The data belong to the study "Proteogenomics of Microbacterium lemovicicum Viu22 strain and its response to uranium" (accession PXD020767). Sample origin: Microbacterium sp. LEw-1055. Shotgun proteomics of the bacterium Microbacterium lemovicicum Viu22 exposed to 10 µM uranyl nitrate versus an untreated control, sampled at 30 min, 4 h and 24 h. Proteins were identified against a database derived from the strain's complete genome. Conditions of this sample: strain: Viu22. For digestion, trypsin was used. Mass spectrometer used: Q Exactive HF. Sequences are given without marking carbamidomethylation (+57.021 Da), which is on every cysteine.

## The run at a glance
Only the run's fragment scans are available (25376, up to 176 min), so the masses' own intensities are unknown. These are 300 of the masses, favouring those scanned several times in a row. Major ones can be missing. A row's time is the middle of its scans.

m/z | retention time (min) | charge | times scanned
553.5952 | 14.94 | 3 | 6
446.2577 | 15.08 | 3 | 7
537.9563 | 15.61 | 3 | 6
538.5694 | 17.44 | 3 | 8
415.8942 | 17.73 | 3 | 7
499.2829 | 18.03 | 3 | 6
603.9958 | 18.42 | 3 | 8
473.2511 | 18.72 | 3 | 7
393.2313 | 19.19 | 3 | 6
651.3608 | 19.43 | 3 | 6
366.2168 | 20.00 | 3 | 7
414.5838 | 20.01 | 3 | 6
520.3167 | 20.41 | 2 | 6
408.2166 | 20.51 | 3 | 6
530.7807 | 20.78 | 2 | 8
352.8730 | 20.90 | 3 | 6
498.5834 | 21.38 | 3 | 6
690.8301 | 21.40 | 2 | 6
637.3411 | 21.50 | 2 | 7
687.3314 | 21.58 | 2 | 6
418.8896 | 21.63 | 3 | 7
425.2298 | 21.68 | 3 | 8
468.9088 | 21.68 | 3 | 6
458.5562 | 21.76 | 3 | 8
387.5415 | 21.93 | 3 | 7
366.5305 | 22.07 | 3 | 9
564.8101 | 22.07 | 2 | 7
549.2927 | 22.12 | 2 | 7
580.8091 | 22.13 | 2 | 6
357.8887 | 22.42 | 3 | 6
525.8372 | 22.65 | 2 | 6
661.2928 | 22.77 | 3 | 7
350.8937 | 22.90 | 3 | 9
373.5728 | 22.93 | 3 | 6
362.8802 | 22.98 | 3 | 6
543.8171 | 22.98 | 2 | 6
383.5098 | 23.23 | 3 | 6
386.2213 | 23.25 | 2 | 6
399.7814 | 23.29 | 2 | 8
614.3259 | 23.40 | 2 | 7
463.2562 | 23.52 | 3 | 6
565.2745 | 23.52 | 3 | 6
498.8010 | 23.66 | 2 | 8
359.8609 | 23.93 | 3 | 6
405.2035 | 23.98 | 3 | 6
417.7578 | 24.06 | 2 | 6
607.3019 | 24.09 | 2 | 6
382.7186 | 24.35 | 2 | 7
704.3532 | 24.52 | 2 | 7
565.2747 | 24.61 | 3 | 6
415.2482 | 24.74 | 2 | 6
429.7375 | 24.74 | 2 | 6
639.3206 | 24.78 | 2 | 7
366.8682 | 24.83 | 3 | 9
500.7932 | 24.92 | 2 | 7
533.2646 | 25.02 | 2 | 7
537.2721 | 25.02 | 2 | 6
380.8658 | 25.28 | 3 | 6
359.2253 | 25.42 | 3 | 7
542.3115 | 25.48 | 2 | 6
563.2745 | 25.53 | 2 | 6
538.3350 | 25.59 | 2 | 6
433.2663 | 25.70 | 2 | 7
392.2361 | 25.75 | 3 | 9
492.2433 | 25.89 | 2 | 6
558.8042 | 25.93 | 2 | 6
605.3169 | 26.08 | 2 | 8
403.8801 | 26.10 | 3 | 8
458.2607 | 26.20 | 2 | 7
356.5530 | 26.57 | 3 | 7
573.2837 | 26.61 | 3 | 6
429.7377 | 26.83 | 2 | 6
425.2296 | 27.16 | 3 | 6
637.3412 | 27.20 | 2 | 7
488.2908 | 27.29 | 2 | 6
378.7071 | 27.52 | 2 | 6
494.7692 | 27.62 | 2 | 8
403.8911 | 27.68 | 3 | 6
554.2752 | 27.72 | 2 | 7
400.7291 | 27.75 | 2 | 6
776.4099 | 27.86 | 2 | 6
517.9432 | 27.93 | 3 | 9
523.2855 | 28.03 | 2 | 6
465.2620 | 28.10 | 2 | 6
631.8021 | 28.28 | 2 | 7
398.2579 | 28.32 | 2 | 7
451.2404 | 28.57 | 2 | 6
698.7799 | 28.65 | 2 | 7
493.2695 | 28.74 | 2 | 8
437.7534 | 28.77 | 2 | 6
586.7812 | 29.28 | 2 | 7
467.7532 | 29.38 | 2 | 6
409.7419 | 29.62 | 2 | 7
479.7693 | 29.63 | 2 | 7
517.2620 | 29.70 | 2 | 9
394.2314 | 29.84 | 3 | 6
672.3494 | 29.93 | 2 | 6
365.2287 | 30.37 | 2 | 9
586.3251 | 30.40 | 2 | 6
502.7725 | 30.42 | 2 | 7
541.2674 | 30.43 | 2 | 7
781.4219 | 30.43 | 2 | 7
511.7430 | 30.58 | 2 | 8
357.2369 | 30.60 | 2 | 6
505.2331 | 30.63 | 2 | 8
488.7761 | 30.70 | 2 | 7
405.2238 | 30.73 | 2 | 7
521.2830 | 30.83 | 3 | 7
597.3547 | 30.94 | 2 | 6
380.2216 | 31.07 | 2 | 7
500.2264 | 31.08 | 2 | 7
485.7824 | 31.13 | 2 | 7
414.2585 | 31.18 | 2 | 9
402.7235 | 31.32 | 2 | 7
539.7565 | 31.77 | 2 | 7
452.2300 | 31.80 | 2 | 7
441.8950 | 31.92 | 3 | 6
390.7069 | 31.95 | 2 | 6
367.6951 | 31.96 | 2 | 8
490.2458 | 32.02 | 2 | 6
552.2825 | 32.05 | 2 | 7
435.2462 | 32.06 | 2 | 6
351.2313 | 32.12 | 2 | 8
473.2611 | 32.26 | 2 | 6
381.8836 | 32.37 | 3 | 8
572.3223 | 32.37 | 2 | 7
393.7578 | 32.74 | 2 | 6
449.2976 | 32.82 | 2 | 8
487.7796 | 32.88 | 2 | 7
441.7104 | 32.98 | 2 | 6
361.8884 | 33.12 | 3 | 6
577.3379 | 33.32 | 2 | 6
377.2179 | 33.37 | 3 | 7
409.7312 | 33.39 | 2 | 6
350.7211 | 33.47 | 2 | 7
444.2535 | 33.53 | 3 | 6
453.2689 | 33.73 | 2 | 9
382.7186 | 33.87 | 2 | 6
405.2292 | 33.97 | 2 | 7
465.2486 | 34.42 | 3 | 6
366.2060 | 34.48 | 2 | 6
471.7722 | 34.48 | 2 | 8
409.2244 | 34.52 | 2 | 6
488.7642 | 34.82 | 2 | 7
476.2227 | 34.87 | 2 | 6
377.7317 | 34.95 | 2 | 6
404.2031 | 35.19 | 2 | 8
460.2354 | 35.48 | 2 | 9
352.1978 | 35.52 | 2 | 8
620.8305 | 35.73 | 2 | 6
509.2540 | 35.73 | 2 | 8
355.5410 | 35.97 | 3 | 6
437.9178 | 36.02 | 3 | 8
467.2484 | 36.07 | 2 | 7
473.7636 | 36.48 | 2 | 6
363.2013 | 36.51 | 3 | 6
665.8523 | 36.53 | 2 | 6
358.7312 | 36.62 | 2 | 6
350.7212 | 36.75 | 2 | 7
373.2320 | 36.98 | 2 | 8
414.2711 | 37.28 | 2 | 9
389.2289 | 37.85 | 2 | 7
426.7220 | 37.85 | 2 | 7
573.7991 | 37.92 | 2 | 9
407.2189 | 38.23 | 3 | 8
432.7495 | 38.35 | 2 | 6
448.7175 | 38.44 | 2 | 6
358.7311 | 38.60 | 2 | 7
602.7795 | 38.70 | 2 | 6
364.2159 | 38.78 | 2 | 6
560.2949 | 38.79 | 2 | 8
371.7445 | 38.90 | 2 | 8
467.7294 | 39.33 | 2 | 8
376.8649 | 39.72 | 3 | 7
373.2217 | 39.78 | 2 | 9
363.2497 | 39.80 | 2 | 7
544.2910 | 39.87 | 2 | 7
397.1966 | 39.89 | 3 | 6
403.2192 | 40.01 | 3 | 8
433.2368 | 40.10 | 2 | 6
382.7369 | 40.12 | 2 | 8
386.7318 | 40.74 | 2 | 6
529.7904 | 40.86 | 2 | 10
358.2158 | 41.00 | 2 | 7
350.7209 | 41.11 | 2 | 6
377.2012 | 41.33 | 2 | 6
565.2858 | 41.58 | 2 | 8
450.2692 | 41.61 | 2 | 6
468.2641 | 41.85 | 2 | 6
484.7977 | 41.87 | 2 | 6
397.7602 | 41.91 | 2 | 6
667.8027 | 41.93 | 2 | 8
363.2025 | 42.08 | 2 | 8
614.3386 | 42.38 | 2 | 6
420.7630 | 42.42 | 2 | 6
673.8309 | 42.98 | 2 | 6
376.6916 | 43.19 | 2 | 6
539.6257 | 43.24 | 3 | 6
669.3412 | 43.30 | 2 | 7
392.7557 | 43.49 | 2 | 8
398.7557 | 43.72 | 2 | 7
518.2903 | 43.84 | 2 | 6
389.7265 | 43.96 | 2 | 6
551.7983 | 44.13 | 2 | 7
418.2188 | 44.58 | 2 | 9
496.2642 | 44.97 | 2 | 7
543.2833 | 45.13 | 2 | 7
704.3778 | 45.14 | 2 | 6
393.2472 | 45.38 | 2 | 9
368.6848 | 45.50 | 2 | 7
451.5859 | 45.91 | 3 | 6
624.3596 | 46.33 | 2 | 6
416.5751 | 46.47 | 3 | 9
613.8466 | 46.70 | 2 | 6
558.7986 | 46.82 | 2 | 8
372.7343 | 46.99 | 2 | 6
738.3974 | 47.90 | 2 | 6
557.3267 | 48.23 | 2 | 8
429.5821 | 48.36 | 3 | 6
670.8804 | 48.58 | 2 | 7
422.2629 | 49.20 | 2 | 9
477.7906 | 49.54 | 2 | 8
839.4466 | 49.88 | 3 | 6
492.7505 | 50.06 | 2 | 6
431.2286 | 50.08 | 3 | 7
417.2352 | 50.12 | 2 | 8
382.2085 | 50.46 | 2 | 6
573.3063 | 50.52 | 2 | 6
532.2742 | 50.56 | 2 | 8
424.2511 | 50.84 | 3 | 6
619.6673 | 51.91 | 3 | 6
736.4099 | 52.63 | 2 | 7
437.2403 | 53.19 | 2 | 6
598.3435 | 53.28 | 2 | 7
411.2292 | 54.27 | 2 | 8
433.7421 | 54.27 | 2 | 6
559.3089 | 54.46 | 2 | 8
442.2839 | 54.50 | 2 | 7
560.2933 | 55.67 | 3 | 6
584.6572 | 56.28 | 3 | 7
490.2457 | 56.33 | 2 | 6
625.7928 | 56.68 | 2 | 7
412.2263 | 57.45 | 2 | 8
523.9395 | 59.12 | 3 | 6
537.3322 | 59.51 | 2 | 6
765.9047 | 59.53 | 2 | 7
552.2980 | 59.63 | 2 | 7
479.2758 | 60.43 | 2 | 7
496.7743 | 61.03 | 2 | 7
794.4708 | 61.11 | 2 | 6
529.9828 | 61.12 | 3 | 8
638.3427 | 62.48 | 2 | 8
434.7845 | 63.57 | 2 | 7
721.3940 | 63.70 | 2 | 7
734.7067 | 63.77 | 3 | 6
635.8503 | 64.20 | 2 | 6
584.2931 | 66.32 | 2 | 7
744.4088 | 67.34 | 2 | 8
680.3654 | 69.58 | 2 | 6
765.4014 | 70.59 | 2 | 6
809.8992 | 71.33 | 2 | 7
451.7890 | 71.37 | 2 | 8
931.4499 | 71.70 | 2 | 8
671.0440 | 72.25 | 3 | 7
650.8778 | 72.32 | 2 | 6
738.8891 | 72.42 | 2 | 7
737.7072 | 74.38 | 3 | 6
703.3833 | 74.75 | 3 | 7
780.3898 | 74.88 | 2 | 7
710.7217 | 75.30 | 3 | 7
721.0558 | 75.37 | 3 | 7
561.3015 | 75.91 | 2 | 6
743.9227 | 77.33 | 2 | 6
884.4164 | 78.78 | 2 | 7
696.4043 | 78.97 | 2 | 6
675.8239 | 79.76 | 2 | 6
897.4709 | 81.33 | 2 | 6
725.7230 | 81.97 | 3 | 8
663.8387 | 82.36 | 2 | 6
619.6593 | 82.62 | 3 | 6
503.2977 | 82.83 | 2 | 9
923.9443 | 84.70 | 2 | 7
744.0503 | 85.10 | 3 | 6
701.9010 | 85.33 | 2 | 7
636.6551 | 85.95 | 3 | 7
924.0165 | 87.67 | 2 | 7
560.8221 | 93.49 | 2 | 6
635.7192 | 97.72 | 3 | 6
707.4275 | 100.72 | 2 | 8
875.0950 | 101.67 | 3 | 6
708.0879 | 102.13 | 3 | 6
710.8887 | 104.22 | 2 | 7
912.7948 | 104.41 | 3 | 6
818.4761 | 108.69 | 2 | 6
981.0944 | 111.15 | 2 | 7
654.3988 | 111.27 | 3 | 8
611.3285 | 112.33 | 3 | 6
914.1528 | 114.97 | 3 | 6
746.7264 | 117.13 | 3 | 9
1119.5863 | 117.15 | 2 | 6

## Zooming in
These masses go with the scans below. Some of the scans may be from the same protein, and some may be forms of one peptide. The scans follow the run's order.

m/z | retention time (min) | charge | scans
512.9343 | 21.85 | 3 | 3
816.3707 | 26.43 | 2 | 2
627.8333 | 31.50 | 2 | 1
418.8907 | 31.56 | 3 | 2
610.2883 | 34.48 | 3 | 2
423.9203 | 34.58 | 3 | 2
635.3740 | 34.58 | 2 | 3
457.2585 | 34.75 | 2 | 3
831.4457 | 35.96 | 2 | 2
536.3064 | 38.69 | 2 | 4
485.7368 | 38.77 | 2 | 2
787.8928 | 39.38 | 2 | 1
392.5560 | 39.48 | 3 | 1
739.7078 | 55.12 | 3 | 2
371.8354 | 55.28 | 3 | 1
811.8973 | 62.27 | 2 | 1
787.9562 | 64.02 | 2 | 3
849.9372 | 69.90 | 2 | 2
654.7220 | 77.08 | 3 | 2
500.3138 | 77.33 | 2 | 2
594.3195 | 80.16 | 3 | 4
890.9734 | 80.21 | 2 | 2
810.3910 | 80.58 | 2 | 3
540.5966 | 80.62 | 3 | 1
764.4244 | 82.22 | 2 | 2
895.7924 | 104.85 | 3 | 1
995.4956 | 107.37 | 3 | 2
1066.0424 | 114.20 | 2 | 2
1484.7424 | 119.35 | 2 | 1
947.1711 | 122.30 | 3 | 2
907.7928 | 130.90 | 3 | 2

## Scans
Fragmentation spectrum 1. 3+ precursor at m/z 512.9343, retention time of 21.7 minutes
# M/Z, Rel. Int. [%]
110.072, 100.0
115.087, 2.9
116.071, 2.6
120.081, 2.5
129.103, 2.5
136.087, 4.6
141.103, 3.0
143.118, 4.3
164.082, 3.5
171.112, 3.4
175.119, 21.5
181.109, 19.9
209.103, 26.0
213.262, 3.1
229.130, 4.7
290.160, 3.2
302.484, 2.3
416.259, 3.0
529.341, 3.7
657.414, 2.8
Ions assigned: 175.12 y_1 | 416.26 y_4 | 529.34 y_5 | 657.41 y_6 | 209.10 b_2 | 229.13 y_2-NH3 | 290.16 b_3-H2O | 181.11 a_2 | 143.12 int. AV-CO | 171.11 int. AV | 110.07 Imm-H
Peptide call: HAVDDADRQIAVAR
Confidence: fairly confident, 90%
Could also be: nothing close

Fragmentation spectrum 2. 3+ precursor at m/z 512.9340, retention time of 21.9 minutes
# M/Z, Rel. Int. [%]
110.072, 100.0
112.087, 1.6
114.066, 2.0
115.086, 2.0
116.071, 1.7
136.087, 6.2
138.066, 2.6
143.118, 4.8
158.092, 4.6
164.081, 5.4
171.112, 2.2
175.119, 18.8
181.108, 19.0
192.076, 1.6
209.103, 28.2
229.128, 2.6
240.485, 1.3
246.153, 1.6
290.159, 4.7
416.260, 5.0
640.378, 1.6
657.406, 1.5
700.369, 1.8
The same precursor as scan 1 and at about the same time. Recurring here: scan 1's b_2, y_1, y_4 and y_6.
Ions assigned: 175.12 y_1 | 246.15 y_2 | 416.26 y_4 | 657.41 y_6 | 700.37 y_13^2 | 209.10 b_2 | 158.09 y_1-NH3 | 229.13 y_2-NH3 | 640.38 y_6-NH3 | 290.16 b_3-H2O | 181.11 a_2 | 143.12 int. AV-CO | 171.11 int. AV | 110.07 Imm-H | 112.09 Imm-R-NH3
Peptide call: HAVDDADRQIAVAR
Confidence: fairly confident, 90%
Could also be: nothing close

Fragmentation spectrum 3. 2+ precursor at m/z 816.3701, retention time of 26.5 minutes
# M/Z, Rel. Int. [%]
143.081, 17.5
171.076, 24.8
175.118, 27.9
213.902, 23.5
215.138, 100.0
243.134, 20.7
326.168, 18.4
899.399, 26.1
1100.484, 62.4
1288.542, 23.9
Ions assigned: 175.12 y_1 | 899.40 y_7 | 1100.48 y_9 | 1288.54 y_11 | 243.13 b_2 | 326.17 b_3-H2O | 215.14 a_2
Peptide call: ELTSTSNCTTYQAR
Confidence: fairly confident, 90%
Could also be: nothing close
From: Serine--tRNA ligase (serS, A0A2T7WSW0, Microbacterium testaceum)

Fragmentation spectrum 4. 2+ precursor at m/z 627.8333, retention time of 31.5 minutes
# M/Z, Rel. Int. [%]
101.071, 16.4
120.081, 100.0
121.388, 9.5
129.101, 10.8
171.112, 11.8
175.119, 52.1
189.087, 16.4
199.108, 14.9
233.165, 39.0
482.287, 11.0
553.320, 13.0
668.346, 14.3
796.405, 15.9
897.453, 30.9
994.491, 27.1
Ions assigned: 175.12 y_1 | 482.29 y_4 | 553.32 y_5 | 668.35 y_6 | 796.41 y_7 | 897.45 y_8 | 233.17 a_2 | 171.11 int. AV | 199.11 int. PT | 101.07 Imm-Q | 120.08 Imm-F
Peptide call: FLPTQDAAVHR
Confidence: confident, 99%
Could also be: nothing close

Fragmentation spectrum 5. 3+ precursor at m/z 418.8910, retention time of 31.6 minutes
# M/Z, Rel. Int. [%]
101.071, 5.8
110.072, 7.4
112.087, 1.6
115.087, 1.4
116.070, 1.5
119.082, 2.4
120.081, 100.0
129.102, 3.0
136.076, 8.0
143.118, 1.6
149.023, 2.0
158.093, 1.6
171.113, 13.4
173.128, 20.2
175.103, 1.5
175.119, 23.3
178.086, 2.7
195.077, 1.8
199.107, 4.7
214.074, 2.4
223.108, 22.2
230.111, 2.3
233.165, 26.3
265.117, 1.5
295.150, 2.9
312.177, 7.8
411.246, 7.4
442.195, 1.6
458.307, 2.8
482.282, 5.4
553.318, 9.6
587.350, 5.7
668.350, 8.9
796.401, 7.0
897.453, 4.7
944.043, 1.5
Same neutral mass as scan 4, in a different charge state and at about the same time. The peaks in common include scan 4's y_1, y_4, y_5, y_6, y_7 and y_8.
Ions assigned: 175.12 y_1 | 312.18 y_2 | 411.25 y_3 | 482.28 y_4 | 553.32 y_5 | 668.35 y_6 | 796.40 y_7 | 897.45 y_8 | 158.09 y_1-NH3 | 295.15 y_2-NH3 | 233.17 a_2 | 143.12 int. AV-CO | 171.11 int. AV | 199.11 int. PT | 230.11 int. TQ | 442.20 int. PTQD | 101.07 Imm-Q | 110.07 Imm-H | 112.09 Imm-R-NH3 | 120.08 Imm-F
Peptide call: FLPTQDAAVHR
Confidence: confident, 99%
Could also be: nothing close

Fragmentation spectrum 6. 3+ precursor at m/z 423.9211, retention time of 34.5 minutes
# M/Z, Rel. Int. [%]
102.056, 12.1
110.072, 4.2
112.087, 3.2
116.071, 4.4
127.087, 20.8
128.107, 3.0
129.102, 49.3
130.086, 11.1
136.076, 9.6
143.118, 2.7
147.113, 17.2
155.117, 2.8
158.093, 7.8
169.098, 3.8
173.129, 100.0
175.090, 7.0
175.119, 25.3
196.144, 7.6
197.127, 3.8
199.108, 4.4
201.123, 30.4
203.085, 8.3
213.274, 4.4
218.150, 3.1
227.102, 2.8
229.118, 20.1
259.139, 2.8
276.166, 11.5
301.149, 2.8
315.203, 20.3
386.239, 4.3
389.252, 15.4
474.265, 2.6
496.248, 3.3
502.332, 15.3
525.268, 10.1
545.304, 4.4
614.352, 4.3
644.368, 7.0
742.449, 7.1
Ions assigned: 147.11 y_1 | 218.15 y_2 | 315.20 y_3 | 386.24 y_4 | 614.35 y_6 | 742.45 y_7 | 201.12 b_2 | 129.10 y_1-H2O | 130.09 y_1-NH3 | 173.13 a_2 | 169.10 int. AP | 229.12 int. VE | 102.06 Imm-E
Peptide call: SLVEVKEVAPAK
Confidence: fairly confident, 90%
Could also be: nothing close

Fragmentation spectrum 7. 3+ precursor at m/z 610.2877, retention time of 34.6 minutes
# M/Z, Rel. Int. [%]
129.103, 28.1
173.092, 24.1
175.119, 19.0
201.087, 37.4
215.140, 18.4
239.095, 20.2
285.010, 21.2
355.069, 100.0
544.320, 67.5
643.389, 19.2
Ions assigned: 175.12 y_1 | 544.32 y_5 | 643.39 y_6 | 201.09 b_2 | 173.09 a_2
Peptide call: AEIEGEM[Oxidation]GDTHVGLQAR
Confidence: fairly confident, 90%
Could also be: nothing close

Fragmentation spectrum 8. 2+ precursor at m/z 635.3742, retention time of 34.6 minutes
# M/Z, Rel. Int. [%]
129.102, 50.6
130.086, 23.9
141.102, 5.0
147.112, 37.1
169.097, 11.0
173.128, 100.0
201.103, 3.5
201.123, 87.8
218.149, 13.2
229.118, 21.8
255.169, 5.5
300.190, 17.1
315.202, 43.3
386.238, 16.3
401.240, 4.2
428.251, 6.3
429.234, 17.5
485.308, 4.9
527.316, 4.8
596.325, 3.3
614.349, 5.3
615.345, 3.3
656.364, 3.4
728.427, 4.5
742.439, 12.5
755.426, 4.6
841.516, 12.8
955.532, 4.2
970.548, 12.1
Same neutral mass as scan 6, at another charge and at about the same time. Shared peaks include that scan's b_2, y_1, y_2, y_3, y_4, y_6 and y_7.
Ions assigned: 147.11 y_1 | 218.15 y_2 | 315.20 y_3 | 386.24 y_4 | 485.31 y_5 | 614.35 y_6 | 742.44 y_7 | 841.52 y_8 | 970.55 y_9 | 201.12 b_2 | 300.19 b_3 | 429.23 b_4 | 955.53 b_9 | 129.10 y_1-H2O | 130.09 y_1-NH3 | 173.13 a_2 | 401.24 a_4 | 141.10 int. AP-CO | 169.10 int. AP | 229.12 int. VE | 428.25 int. KEVA
Peptide call: SLVEVKEVAPAK
Confidence: confident, 99%
Could also be: nothing close

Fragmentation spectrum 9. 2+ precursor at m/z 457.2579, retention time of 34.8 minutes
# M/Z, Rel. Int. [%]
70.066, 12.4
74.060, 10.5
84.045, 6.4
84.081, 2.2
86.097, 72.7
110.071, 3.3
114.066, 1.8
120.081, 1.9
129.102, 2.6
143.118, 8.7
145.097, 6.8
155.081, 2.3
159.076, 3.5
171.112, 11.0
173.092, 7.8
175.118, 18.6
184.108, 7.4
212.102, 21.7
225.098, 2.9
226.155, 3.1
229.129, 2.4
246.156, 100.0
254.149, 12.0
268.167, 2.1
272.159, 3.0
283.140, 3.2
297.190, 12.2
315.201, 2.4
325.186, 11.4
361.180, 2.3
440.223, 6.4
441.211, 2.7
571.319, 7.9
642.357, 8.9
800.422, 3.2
Ions assigned: 175.12 y_1 | 246.16 y_2 | 361.18 y_3 | 571.32 y_5 | 642.36 y_6 | 800.42 y_8 | 171.11 b_2 | 272.16 b_3 | 229.13 y_2-NH3 | 440.22 y_4-H2O | 441.21 y_4-NH3 | 254.15 b_3-H2O | 325.19 b_4-H2O | 143.12 a_2 | 145.10 int. TA-CO | 155.08 int. TA-H2O | 159.08 int. GT | 173.09 int. TA | 70.07 Imm-P | 74.06 Imm-T | 86.10 Imm-L/I
Peptide call: LGTALPDAR
Confidence: confident, 99%
Could also be: nothing close

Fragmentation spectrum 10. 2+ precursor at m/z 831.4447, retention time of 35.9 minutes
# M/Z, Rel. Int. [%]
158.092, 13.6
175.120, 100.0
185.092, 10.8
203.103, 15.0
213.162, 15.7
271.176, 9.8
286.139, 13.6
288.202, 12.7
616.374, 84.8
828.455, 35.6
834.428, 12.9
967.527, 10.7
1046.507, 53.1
Ions assigned: 175.12 y_1 | 288.20 y_2 | 616.37 y_5 | 828.46 y_7 | 203.10 b_2 | 834.43 b_8 | 1046.51 b_10 | 158.09 y_1-NH3 | 271.18 y_2-NH3 | 967.53 y_8-NH3 | 185.09 b_2-H2O | 286.14 b_3-H2O
Peptide call: TTTSSSIRPDVQTLR
Confidence: fairly confident, 90%
Could also be: nothing close

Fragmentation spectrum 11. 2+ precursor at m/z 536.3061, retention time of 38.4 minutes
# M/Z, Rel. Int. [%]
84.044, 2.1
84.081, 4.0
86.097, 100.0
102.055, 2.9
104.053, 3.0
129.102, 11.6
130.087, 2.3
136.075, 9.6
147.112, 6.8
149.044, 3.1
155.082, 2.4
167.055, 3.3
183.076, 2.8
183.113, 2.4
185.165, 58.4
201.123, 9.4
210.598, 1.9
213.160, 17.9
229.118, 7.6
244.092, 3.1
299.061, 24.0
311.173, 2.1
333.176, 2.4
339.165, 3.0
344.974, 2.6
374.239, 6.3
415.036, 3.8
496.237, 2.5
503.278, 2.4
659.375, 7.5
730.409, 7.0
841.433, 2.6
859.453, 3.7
Ions assigned: 147.11 y_1 | 374.24 y_3 | 503.28 y_4 | 659.38 y_6 | 730.41 y_7 | 859.45 y_8 | 213.16 b_2 | 129.10 y_1-H2O | 130.09 y_1-NH3 | 841.43 y_8-H2O | 185.17 a_2 | 201.12 int. VE-CO | 229.12 int. VE | 244.09 int. EN | 84.04 Imm-E-H2O | 84.08 Imm-K-NH3 | 86.10 Imm-L/I | 102.06 Imm-E
Peptide call: LVEAGVENIK
Confidence: confident, 99%
Could also be: nothing close

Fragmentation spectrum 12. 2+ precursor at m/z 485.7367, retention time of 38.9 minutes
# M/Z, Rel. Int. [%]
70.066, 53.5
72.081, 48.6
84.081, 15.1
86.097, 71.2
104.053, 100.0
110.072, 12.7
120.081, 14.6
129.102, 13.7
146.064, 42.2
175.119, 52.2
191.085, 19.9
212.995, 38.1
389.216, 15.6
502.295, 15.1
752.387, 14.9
Ions assigned: 175.12 y_1 | 389.22 y_3 | 502.30 y_4 | 752.39 y_6 | 191.09 a_2 | 72.08 Imm-V | 86.10 Imm-L/I | 104.05 Imm-M
Peptide call: MSSYLVDR
Confidence: confident, 99%
Could also be: nothing close

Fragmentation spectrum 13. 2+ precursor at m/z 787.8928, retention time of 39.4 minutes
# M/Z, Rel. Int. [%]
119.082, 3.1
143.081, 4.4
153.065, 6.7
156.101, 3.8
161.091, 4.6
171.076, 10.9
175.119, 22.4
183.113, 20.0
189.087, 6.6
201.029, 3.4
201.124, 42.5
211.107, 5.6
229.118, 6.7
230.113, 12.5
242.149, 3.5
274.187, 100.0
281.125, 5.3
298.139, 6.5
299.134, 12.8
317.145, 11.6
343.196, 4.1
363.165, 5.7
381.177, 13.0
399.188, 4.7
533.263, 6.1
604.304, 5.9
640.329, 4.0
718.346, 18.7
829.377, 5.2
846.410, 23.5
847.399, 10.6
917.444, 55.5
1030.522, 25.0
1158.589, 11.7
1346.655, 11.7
Ions assigned: 175.12 y_1 | 274.19 y_2 | 533.26 y_5 | 604.30 y_6 | 718.35 y_7 | 846.41 y_8 | 917.44 y_9 | 1030.52 y_10 | 1158.59 y_11 | 1346.66 y_13 | 229.12 b_2 | 829.38 y_8-NH3 | 211.11 b_2-H2O | 298.14 b_3-H2O | 399.19 b_4-H2O | 640.33 b_6-H2O | 201.12 a_2 | 161.09 int. ST-CO | 171.08 int. ST-H2O | 189.09 int. ST | 230.11 int. TQ | 242.15 int. QL | 299.13 int. STQ-H2O | 317.15 int. STQ | 343.20 int. TQL
Peptide call: EVSTQLAQNASGDVR
Confidence: confident, 99%
Could also be: nothing close

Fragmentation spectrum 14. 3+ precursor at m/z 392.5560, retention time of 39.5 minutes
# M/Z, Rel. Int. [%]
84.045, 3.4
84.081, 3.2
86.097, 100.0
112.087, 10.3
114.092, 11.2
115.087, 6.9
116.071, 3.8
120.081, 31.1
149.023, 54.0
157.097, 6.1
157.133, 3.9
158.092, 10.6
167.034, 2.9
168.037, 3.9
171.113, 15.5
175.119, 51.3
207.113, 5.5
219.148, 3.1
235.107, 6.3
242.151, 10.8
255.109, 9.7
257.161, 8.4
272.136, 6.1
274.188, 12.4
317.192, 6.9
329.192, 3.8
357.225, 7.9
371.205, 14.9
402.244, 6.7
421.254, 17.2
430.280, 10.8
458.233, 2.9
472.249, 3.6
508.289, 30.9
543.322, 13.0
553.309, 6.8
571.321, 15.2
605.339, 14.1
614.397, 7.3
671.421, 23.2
Ions assigned: 175.12 y_1 | 274.19 y_2 | 421.25 y_3 | 508.29 y_4 | 605.34 y_5 | 371.21 b_3 | 571.32 b_5 | 158.09 y_1-NH3 | 257.16 y_2-NH3 | 553.31 b_5-H2O | 543.32 a_5 | 207.11 int. SF-CO | 235.11 int. SF | 272.14 int. DR | 357.23 int. RLS | 472.25 int. DRLS | 86.10 Imm-L/I | 112.09 Imm-R-NH3 | 120.08 Imm-F
Peptide call: VDRLSPSFVR
Confidence: confident, 99%
Could also be: nothing close
Further peaks fit a co-eluting peptide: IGALIAAR [z=2] - 171.11 b_2 | 242.15 b_3 | 317.19 y_3 | 430.28 y_4 | 614.40 y_6 | 671.42 y_7

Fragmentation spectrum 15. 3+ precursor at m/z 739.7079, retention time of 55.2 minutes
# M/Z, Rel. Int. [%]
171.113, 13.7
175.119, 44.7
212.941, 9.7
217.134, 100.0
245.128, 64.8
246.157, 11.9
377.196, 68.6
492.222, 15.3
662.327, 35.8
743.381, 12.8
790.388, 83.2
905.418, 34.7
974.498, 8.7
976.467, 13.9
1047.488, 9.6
Ions assigned: 175.12 y_1 | 377.20 y_3 | 492.22 y_4 | 662.33 y_6 | 790.39 y_8 | 905.42 y_9 | 1047.49 y_11 | 171.11 b_2 | 217.13 int. PF-CO | 245.13 int. PF
Peptide call: AVPFIGRGDKEAADGAAVDAMR
Confidence: fairly confident, 90%
Could also be: nothing close
From: Fructose-1,6-bisphosphatase (MTE01_21440, A0A4Y3QML8, Microbacterium testaceum)

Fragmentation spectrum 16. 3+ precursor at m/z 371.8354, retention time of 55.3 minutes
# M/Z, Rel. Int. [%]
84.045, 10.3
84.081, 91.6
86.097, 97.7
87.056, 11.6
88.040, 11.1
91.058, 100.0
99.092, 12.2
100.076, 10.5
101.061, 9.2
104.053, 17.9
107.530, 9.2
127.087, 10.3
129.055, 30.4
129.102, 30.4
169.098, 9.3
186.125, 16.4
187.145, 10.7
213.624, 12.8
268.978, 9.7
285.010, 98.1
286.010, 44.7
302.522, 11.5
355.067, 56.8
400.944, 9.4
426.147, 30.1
Ions assigned: no assignments
Peptide call: unidentified

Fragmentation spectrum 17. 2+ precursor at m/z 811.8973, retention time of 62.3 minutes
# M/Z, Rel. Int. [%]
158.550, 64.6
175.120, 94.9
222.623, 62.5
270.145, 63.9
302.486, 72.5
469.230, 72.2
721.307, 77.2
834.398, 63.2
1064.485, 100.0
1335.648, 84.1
Ions assigned: 175.12 y_1 | 469.23 y_3 | 721.31 y_5 | 834.40 y_6 | 1064.49 y_8 | 1335.65 y_11 | 270.15 b_3-H2O
Peptide call: STVGTITEIHDYMR
Confidence: fairly confident, 90%
Could also be: nothing close
From: UvrABC system protein A (uvrA, A0A4Y3QQN8, Microbacterium testaceum)

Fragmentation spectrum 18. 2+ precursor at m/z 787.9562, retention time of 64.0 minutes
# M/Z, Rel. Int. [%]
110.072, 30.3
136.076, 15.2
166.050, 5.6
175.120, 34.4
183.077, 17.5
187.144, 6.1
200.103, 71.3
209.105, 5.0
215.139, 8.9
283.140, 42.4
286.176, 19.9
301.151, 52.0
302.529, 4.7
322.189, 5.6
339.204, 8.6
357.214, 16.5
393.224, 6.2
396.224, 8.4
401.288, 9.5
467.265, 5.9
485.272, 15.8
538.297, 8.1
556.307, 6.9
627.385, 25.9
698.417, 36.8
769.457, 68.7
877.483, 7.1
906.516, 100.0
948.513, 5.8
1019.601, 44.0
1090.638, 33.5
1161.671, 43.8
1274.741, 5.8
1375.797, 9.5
Ions assigned: 175.12 y_1 | 401.29 y_3 | 627.39 y_5 | 698.42 y_6 | 769.46 y_7 | 906.52 y_8 | 1019.60 y_9 | 1090.64 y_10 | 1161.67 y_11 | 1274.74 y_12 | 1375.80 y_13 | 200.10 b_2 | 301.15 b_3 | 485.27 b_5 | 556.31 b_6 | 877.48 b_9 | 948.51 b_10 | 183.08 b_2-NH3 | 283.14 b_3-H2O | 396.22 b_4-H2O | 467.27 b_5-H2O | 538.30 b_6-H2O | 187.14 int. TL-CO | 209.11 int. HA | 215.14 int. TL | 286.18 int. TLA | 322.19 int. ALH | 357.21 int. TLAA | 393.22 int. AALH | 110.07 Imm-H
Peptide call: AQTLAALHAAPEILR
Confidence: confident, 99%
Could also be: nothing close

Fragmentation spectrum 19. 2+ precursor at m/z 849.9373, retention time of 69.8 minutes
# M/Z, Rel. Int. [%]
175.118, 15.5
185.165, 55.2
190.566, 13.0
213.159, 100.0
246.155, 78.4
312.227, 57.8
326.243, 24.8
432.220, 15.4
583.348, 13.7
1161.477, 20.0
Ions assigned: 175.12 y_1 | 246.16 y_2 | 432.22 y_4 | 1161.48 y_12 | 213.16 b_2 | 312.23 b_3 | 185.17 a_2 | 326.24 int. IVL
Peptide call: VIVLIVNGGDGDDADAR
Confidence: fairly confident, 90%
Could also be: nothing close

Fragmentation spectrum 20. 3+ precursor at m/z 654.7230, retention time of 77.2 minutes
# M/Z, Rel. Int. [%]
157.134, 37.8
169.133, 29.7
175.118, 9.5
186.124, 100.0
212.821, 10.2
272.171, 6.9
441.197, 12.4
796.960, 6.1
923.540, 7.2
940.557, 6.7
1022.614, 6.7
Ions assigned: 175.12 y_1 | 272.17 y_2 | 940.56 y_8 | 796.96 y_14^2 | 923.54 y_8-NH3 | 1022.61 y_9-NH3 | 157.13 a_2 | 441.20 int. PVDE
Peptide call: ALGKPVDEIVVSVLNRPR
Confidence: tentative, 60%
Could also be: nothing close
From: Fructose-1,6-bisphosphatase (MTE01_21440, A0A4Y3QML8, Microbacterium testaceum), if the peptide is right

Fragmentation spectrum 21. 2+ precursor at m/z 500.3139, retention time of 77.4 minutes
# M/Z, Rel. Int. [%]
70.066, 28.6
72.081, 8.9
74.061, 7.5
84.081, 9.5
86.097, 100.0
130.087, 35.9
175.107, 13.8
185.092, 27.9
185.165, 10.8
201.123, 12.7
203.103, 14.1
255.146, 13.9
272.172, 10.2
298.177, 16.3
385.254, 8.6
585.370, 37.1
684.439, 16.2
Ions assigned: 272.17 y_2 | 385.25 y_3 | 585.37 y_5 | 684.44 y_6 | 203.10 b_2 | 255.15 y_2-NH3 | 185.09 b_2-H2O | 298.18 b_3-H2O | 74.06 a_1 | 175.11 a_2 | 201.12 int. SL | 70.07 Imm-P | 72.08 Imm-V | 86.10 Imm-L/I
Peptide call: TTLVSLLPR
Confidence: fairly confident, 85%
Could also be: TTLVSLIPR - doubtful, 15%
The sequence fits with Ile and with Leu.
From: Multidrug ABC transporter ATP-binding protein (MTE01_27480, A0A4Y3QQ55, Microbacterium testaceum)

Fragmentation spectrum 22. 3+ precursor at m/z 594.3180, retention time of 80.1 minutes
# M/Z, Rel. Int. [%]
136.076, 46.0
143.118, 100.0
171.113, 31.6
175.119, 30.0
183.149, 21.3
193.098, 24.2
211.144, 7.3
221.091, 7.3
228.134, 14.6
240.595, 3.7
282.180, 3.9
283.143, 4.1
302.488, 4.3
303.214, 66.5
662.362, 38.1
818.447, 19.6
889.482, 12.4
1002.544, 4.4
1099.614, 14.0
Ions assigned: 175.12 y_1 | 303.21 y_2 | 662.36 y_5 | 818.45 y_7 | 889.48 y_8 | 1099.61 y_10 | 171.11 b_2 | 228.13 b_3 | 143.12 a_2 | 183.15 int. PL-CO | 193.10 int. GY-CO | 211.14 int. PL | 221.09 int. GY | 282.18 int. PLA | 136.08 Imm-Y
Peptide call: AVGYFGSPLAGVPFDKR
Confidence: confident, 99%
Could also be: nothing close

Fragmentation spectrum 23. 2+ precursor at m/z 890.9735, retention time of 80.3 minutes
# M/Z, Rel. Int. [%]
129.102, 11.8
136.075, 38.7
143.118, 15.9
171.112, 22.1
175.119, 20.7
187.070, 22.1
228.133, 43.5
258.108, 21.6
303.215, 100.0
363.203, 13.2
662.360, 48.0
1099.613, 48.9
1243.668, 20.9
Same neutral mass as scan 22, in a different charge state and at about the same time. Recurring here: scan 22's b_2, b_3, y_1, y_2, y_5 and y_10.
Ions assigned: 175.12 y_1 | 303.22 y_2 | 662.36 y_5 | 1099.61 y_10 | 1243.67 y_12 | 171.11 b_2 | 228.13 b_3 | 143.12 a_2 | 136.08 Imm-Y
Peptide call: AVGYFGSPLAGVPFDKR
Confidence: fairly confident, 90%
Could also be: nothing close

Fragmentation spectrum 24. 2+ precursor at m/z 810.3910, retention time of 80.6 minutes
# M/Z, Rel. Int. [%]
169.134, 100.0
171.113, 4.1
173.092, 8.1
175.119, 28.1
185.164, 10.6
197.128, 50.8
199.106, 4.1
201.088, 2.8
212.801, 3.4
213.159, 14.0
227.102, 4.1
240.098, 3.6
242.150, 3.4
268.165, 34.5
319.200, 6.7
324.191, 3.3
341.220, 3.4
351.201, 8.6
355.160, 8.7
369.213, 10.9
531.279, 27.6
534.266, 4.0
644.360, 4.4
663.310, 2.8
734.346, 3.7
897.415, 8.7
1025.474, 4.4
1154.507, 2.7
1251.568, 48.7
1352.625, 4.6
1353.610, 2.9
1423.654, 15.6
Ions assigned: 175.12 y_1 | 534.27 y_4 | 663.31 y_5 | 734.35 y_6 | 897.42 y_7 | 1025.47 y_8 | 1154.51 y_9 | 1251.57 y_10 | 1352.63 y_11 | 1423.65 y_12 | 197.13 b_2 | 268.17 b_3 | 369.21 b_4 | 351.20 b_4-H2O | 169.13 a_2 | 341.22 a_4 | 171.11 int. VA | 173.09 int. AT | 199.11 int. TP | 201.09 int. AE | 227.10 int. PE | 355.16 int. PEQ
Peptide call: PVATPEQYAEMLDR
Confidence: confident, 99%
Could also be: nothing close
From: Fructose-bisphosphate aldolase (DC432_14190, A0A2T7VZ65, Microbacterium testaceum)

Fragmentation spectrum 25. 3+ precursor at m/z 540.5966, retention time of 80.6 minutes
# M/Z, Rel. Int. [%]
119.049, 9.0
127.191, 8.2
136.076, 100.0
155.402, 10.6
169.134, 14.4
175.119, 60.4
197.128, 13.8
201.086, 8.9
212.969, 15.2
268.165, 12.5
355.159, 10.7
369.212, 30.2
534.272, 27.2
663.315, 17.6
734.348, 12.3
The same neutral mass as scan 24, in a different charge state and at about the same time. Recurring here: scan 24's b_2, b_3, b_4, y_1, y_4, y_5 and y_6.
Ions assigned: 175.12 y_1 | 534.27 y_4 | 663.32 y_5 | 734.35 y_6 | 197.13 b_2 | 268.17 b_3 | 369.21 b_4 | 169.13 a_2 | 201.09 int. AE | 355.16 int. PEQ | 136.08 Imm-Y
Peptide call: PVATPEQYAEMLDR
Confidence: confident, 99%
Could also be: nothing close
From: Fructose-bisphosphate aldolase (DC432_14190, A0A2T7VZ65, Microbacterium testaceum)

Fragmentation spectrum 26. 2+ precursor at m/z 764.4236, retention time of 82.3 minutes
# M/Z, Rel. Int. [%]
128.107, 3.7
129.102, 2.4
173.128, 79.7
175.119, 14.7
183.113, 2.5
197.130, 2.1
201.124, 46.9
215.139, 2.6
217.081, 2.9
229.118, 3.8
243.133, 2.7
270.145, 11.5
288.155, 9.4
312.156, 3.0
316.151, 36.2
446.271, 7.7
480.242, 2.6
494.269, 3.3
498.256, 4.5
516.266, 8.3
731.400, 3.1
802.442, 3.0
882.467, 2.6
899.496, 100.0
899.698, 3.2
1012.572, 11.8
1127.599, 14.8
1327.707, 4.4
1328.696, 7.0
Ions assigned: 175.12 y_1 | 446.27 y_4 | 731.40 y_7 | 802.44 y_8 | 899.50 y_9 | 1012.57 y_10 | 1127.60 y_11 | 1327.71 y_13 | 201.12 b_2 | 288.16 b_3 | 516.27 b_5 | 882.47 y_9-NH3 | 183.11 b_2-H2O | 270.15 b_3-H2O | 498.26 b_5-H2O | 173.13 a_2 | 229.12 int. LD | 316.15 int. SLD
Peptide call: TVSLDIPAGVETGLR
Confidence: confident, 99%
Could also be: nothing close
From: Molecular chaperone DnaJ (dnaJ, A0ACD4BAN5, Microbacterium maritypicum)

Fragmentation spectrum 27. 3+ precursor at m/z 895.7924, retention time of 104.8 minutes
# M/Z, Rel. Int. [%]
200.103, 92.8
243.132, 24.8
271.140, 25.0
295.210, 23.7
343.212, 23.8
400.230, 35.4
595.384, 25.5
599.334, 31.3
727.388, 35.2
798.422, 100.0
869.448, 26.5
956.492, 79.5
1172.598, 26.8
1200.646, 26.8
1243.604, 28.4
Ions assigned: 343.21 y_3 | 400.23 y_4 | 599.33 y_6 | 727.39 y_7 | 798.42 y_8 | 869.45 y_9 | 956.49 y_10 | 1243.60 y_13 | 200.10 b_2 | 271.14 b_3 | 1200.65 b_11 | 243.13 int. EL
Peptide call: AQAVVDRFLAELEASESAAQAQGPRA
Confidence: fairly confident, 90%
Could also be: nothing close

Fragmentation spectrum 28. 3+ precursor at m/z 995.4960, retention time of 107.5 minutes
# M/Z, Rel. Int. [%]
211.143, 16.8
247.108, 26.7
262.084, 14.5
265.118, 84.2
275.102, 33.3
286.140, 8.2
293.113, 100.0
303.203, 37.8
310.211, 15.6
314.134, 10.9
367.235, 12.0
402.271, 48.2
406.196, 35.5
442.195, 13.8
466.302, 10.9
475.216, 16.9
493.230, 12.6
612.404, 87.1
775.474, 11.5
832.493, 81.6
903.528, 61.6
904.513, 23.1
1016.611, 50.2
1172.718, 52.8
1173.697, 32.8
Ions assigned: 303.20 y_3 | 402.27 y_4 | 612.40 y_6 | 775.47 y_7 | 832.49 y_8 | 903.53 y_9 | 1016.61 y_10 | 1172.72 y_12 | 293.11 b_2 | 406.20 b_3 | 493.23 b_4 | 275.10 b_2-H2O | 475.22 b_4-H2O | 265.12 a_2 | 211.14 int. PI | 262.08 int. M[Oxidation]N | 286.14 int. SPT | 310.21 int. PIV | 314.13 int. PTD | 367.24 int. PIVG | 442.20 int. PTDQ | 466.30 int. PIVGV
Peptide call: EYISPTDQGFQDAM[Oxidation]NVGVLAGYPIVGVK
Confidence: fairly confident, 90%
Could also be: nothing close

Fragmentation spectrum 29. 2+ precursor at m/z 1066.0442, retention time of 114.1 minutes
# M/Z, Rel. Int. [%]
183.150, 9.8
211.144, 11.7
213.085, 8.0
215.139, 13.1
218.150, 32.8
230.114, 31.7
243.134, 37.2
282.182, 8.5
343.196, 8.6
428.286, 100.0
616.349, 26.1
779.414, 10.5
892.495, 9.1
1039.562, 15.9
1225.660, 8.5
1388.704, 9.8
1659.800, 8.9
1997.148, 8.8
Ions assigned: 218.15 y_2 | 428.29 y_4 | 616.35 y_6 | 779.41 y_7 | 892.50 y_8 | 1039.56 y_9 | 1225.66 y_11 | 243.13 b_2 | 215.14 a_2 | 183.15 int. PI-CO | 211.14 int. PI | 230.11 int. TQ | 282.18 int. PIA
Peptide call: LETQGDVYSVFLYGMPIAK
Confidence: confident, 99%
Could also be: nothing close

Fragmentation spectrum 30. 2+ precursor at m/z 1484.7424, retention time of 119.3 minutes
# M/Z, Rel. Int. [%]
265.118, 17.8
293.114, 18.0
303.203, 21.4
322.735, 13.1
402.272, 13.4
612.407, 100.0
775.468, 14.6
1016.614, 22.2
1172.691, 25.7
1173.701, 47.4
Relative to scan 28, this peptide measures about 16.00 Da lighter. The peaks in common include that scan's b_2, y_3, y_4, y_6, y_7 and y_10.
Ions assigned: 303.20 y_3 | 402.27 y_4 | 612.41 y_6 | 775.47 y_7 | 1016.61 y_10 | 1172.69 y_12 | 293.11 b_2 | 265.12 a_2
Peptide call: EYISPTDQGFQDAMNVGVLAGYPIVGVK
Confidence: fairly confident, 90%
Could also be: nothing close

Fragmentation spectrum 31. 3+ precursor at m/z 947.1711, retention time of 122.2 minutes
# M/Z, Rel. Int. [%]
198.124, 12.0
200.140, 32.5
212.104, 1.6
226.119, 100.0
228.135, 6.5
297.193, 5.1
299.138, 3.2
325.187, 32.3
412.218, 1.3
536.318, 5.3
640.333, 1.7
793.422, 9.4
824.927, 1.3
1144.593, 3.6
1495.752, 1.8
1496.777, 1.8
Ions assigned: 536.32 y_4 | 793.42 y_6 | 824.93 y_14^2 | 1144.59 y_20^2 | 228.14 b_2 | 325.19 b_3 | 200.14 a_2 | 297.19 a_3 | 198.12 int. PQ-CO | 212.10 int. PN | 226.12 int. PQ | 412.22 int. PNSL | 640.33 int. PNSLLD
Peptide call: NIPQVPNSLLDSLEALRADQEFLTR
Confidence: fairly confident, 90%
Could also be: nothing close

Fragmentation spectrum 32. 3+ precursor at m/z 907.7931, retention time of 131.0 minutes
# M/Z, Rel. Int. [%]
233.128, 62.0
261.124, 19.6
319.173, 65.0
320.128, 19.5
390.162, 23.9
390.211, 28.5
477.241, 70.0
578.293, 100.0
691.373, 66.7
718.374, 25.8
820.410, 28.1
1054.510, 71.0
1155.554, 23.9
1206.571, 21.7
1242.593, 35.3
Ions assigned: 319.17 y_3 | 390.21 y_4 | 477.24 y_5 | 578.29 y_6 | 691.37 y_7 | 820.41 y_8 | 1054.51 y_10 | 1155.55 y_11 | 1242.59 y_12 | 718.37 b_7-H2O | 233.13 int. PY-CO | 261.12 int. PY
Peptide call: ISSYITALIAGPYESTFSELTSASGR
Confidence: fairly confident, 90%
Could also be: nothing close

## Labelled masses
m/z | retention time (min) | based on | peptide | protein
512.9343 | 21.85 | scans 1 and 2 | HAVDDADRQIAVAR | -
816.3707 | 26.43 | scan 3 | ELTSTSNCTTYQAR | serS
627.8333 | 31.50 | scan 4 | FLPTQDAAVHR | -
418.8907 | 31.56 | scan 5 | FLPTQDAAVHR | -
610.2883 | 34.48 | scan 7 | AEIEGEM[Oxidation]GDTHVGLQAR | -
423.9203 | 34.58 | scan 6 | SLVEVKEVAPAK | -
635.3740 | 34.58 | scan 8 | SLVEVKEVAPAK | -
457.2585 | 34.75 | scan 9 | LGTALPDAR | -
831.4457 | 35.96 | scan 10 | TTTSSSIRPDVQTLR | -
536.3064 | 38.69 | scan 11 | LVEAGVENIK | -
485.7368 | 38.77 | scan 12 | MSSYLVDR | -
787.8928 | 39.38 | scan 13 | EVSTQLAQNASGDVR | -
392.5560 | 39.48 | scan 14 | VDRLSPSFVR | -
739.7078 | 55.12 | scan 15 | AVPFIGRGDKEAADGAAVDAMR | Fructose-1,6-bisphosphatase (A0A4Y3QML8)
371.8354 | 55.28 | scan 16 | unassigned | -
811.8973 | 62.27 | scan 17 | STVGTITEIHDYMR | uvrA
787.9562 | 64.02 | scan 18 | AQTLAALHAAPEILR | -
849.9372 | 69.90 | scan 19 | VIVLIVNGGDGDDADAR | -
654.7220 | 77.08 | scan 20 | ALGKPVDEIVVSVLNRPR (uncertain) | Fructose-1,6-bisphosphatase (A0A4Y3QML8), if the peptide is right
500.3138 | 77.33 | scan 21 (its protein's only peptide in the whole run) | TTLVSLLPR | Multidrug ABC transporter ATP-binding protein (A0A4Y3QQ55) (rests on one peptide)
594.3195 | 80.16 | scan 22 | AVGYFGSPLAGVPFDKR | -
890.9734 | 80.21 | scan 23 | AVGYFGSPLAGVPFDKR | -
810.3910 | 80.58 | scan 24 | PVATPEQYAEMLDR | Fructose-bisphosphate aldolase (A0A2T7VZ65)
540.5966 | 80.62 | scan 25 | PVATPEQYAEMLDR | Fructose-bisphosphate aldolase (A0A2T7VZ65)
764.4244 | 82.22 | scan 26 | TVSLDIPAGVETGLR | dnaJ
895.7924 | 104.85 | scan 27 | AQAVVDRFLAELEASESAAQAQGPRA | -
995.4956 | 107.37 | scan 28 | EYISPTDQGFQDAM[Oxidation]NVGVLAGYPIVGVK | -
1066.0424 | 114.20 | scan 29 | LETQGDVYSVFLYGMPIAK | -
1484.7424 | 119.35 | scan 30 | EYISPTDQGFQDAMNVGVLAGYPIVGVK | -
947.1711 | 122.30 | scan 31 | NIPQVPNSLLDSLEALRADQEFLTR | -
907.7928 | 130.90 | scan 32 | ISSYITALIAGPYESTFSELTSASGR | -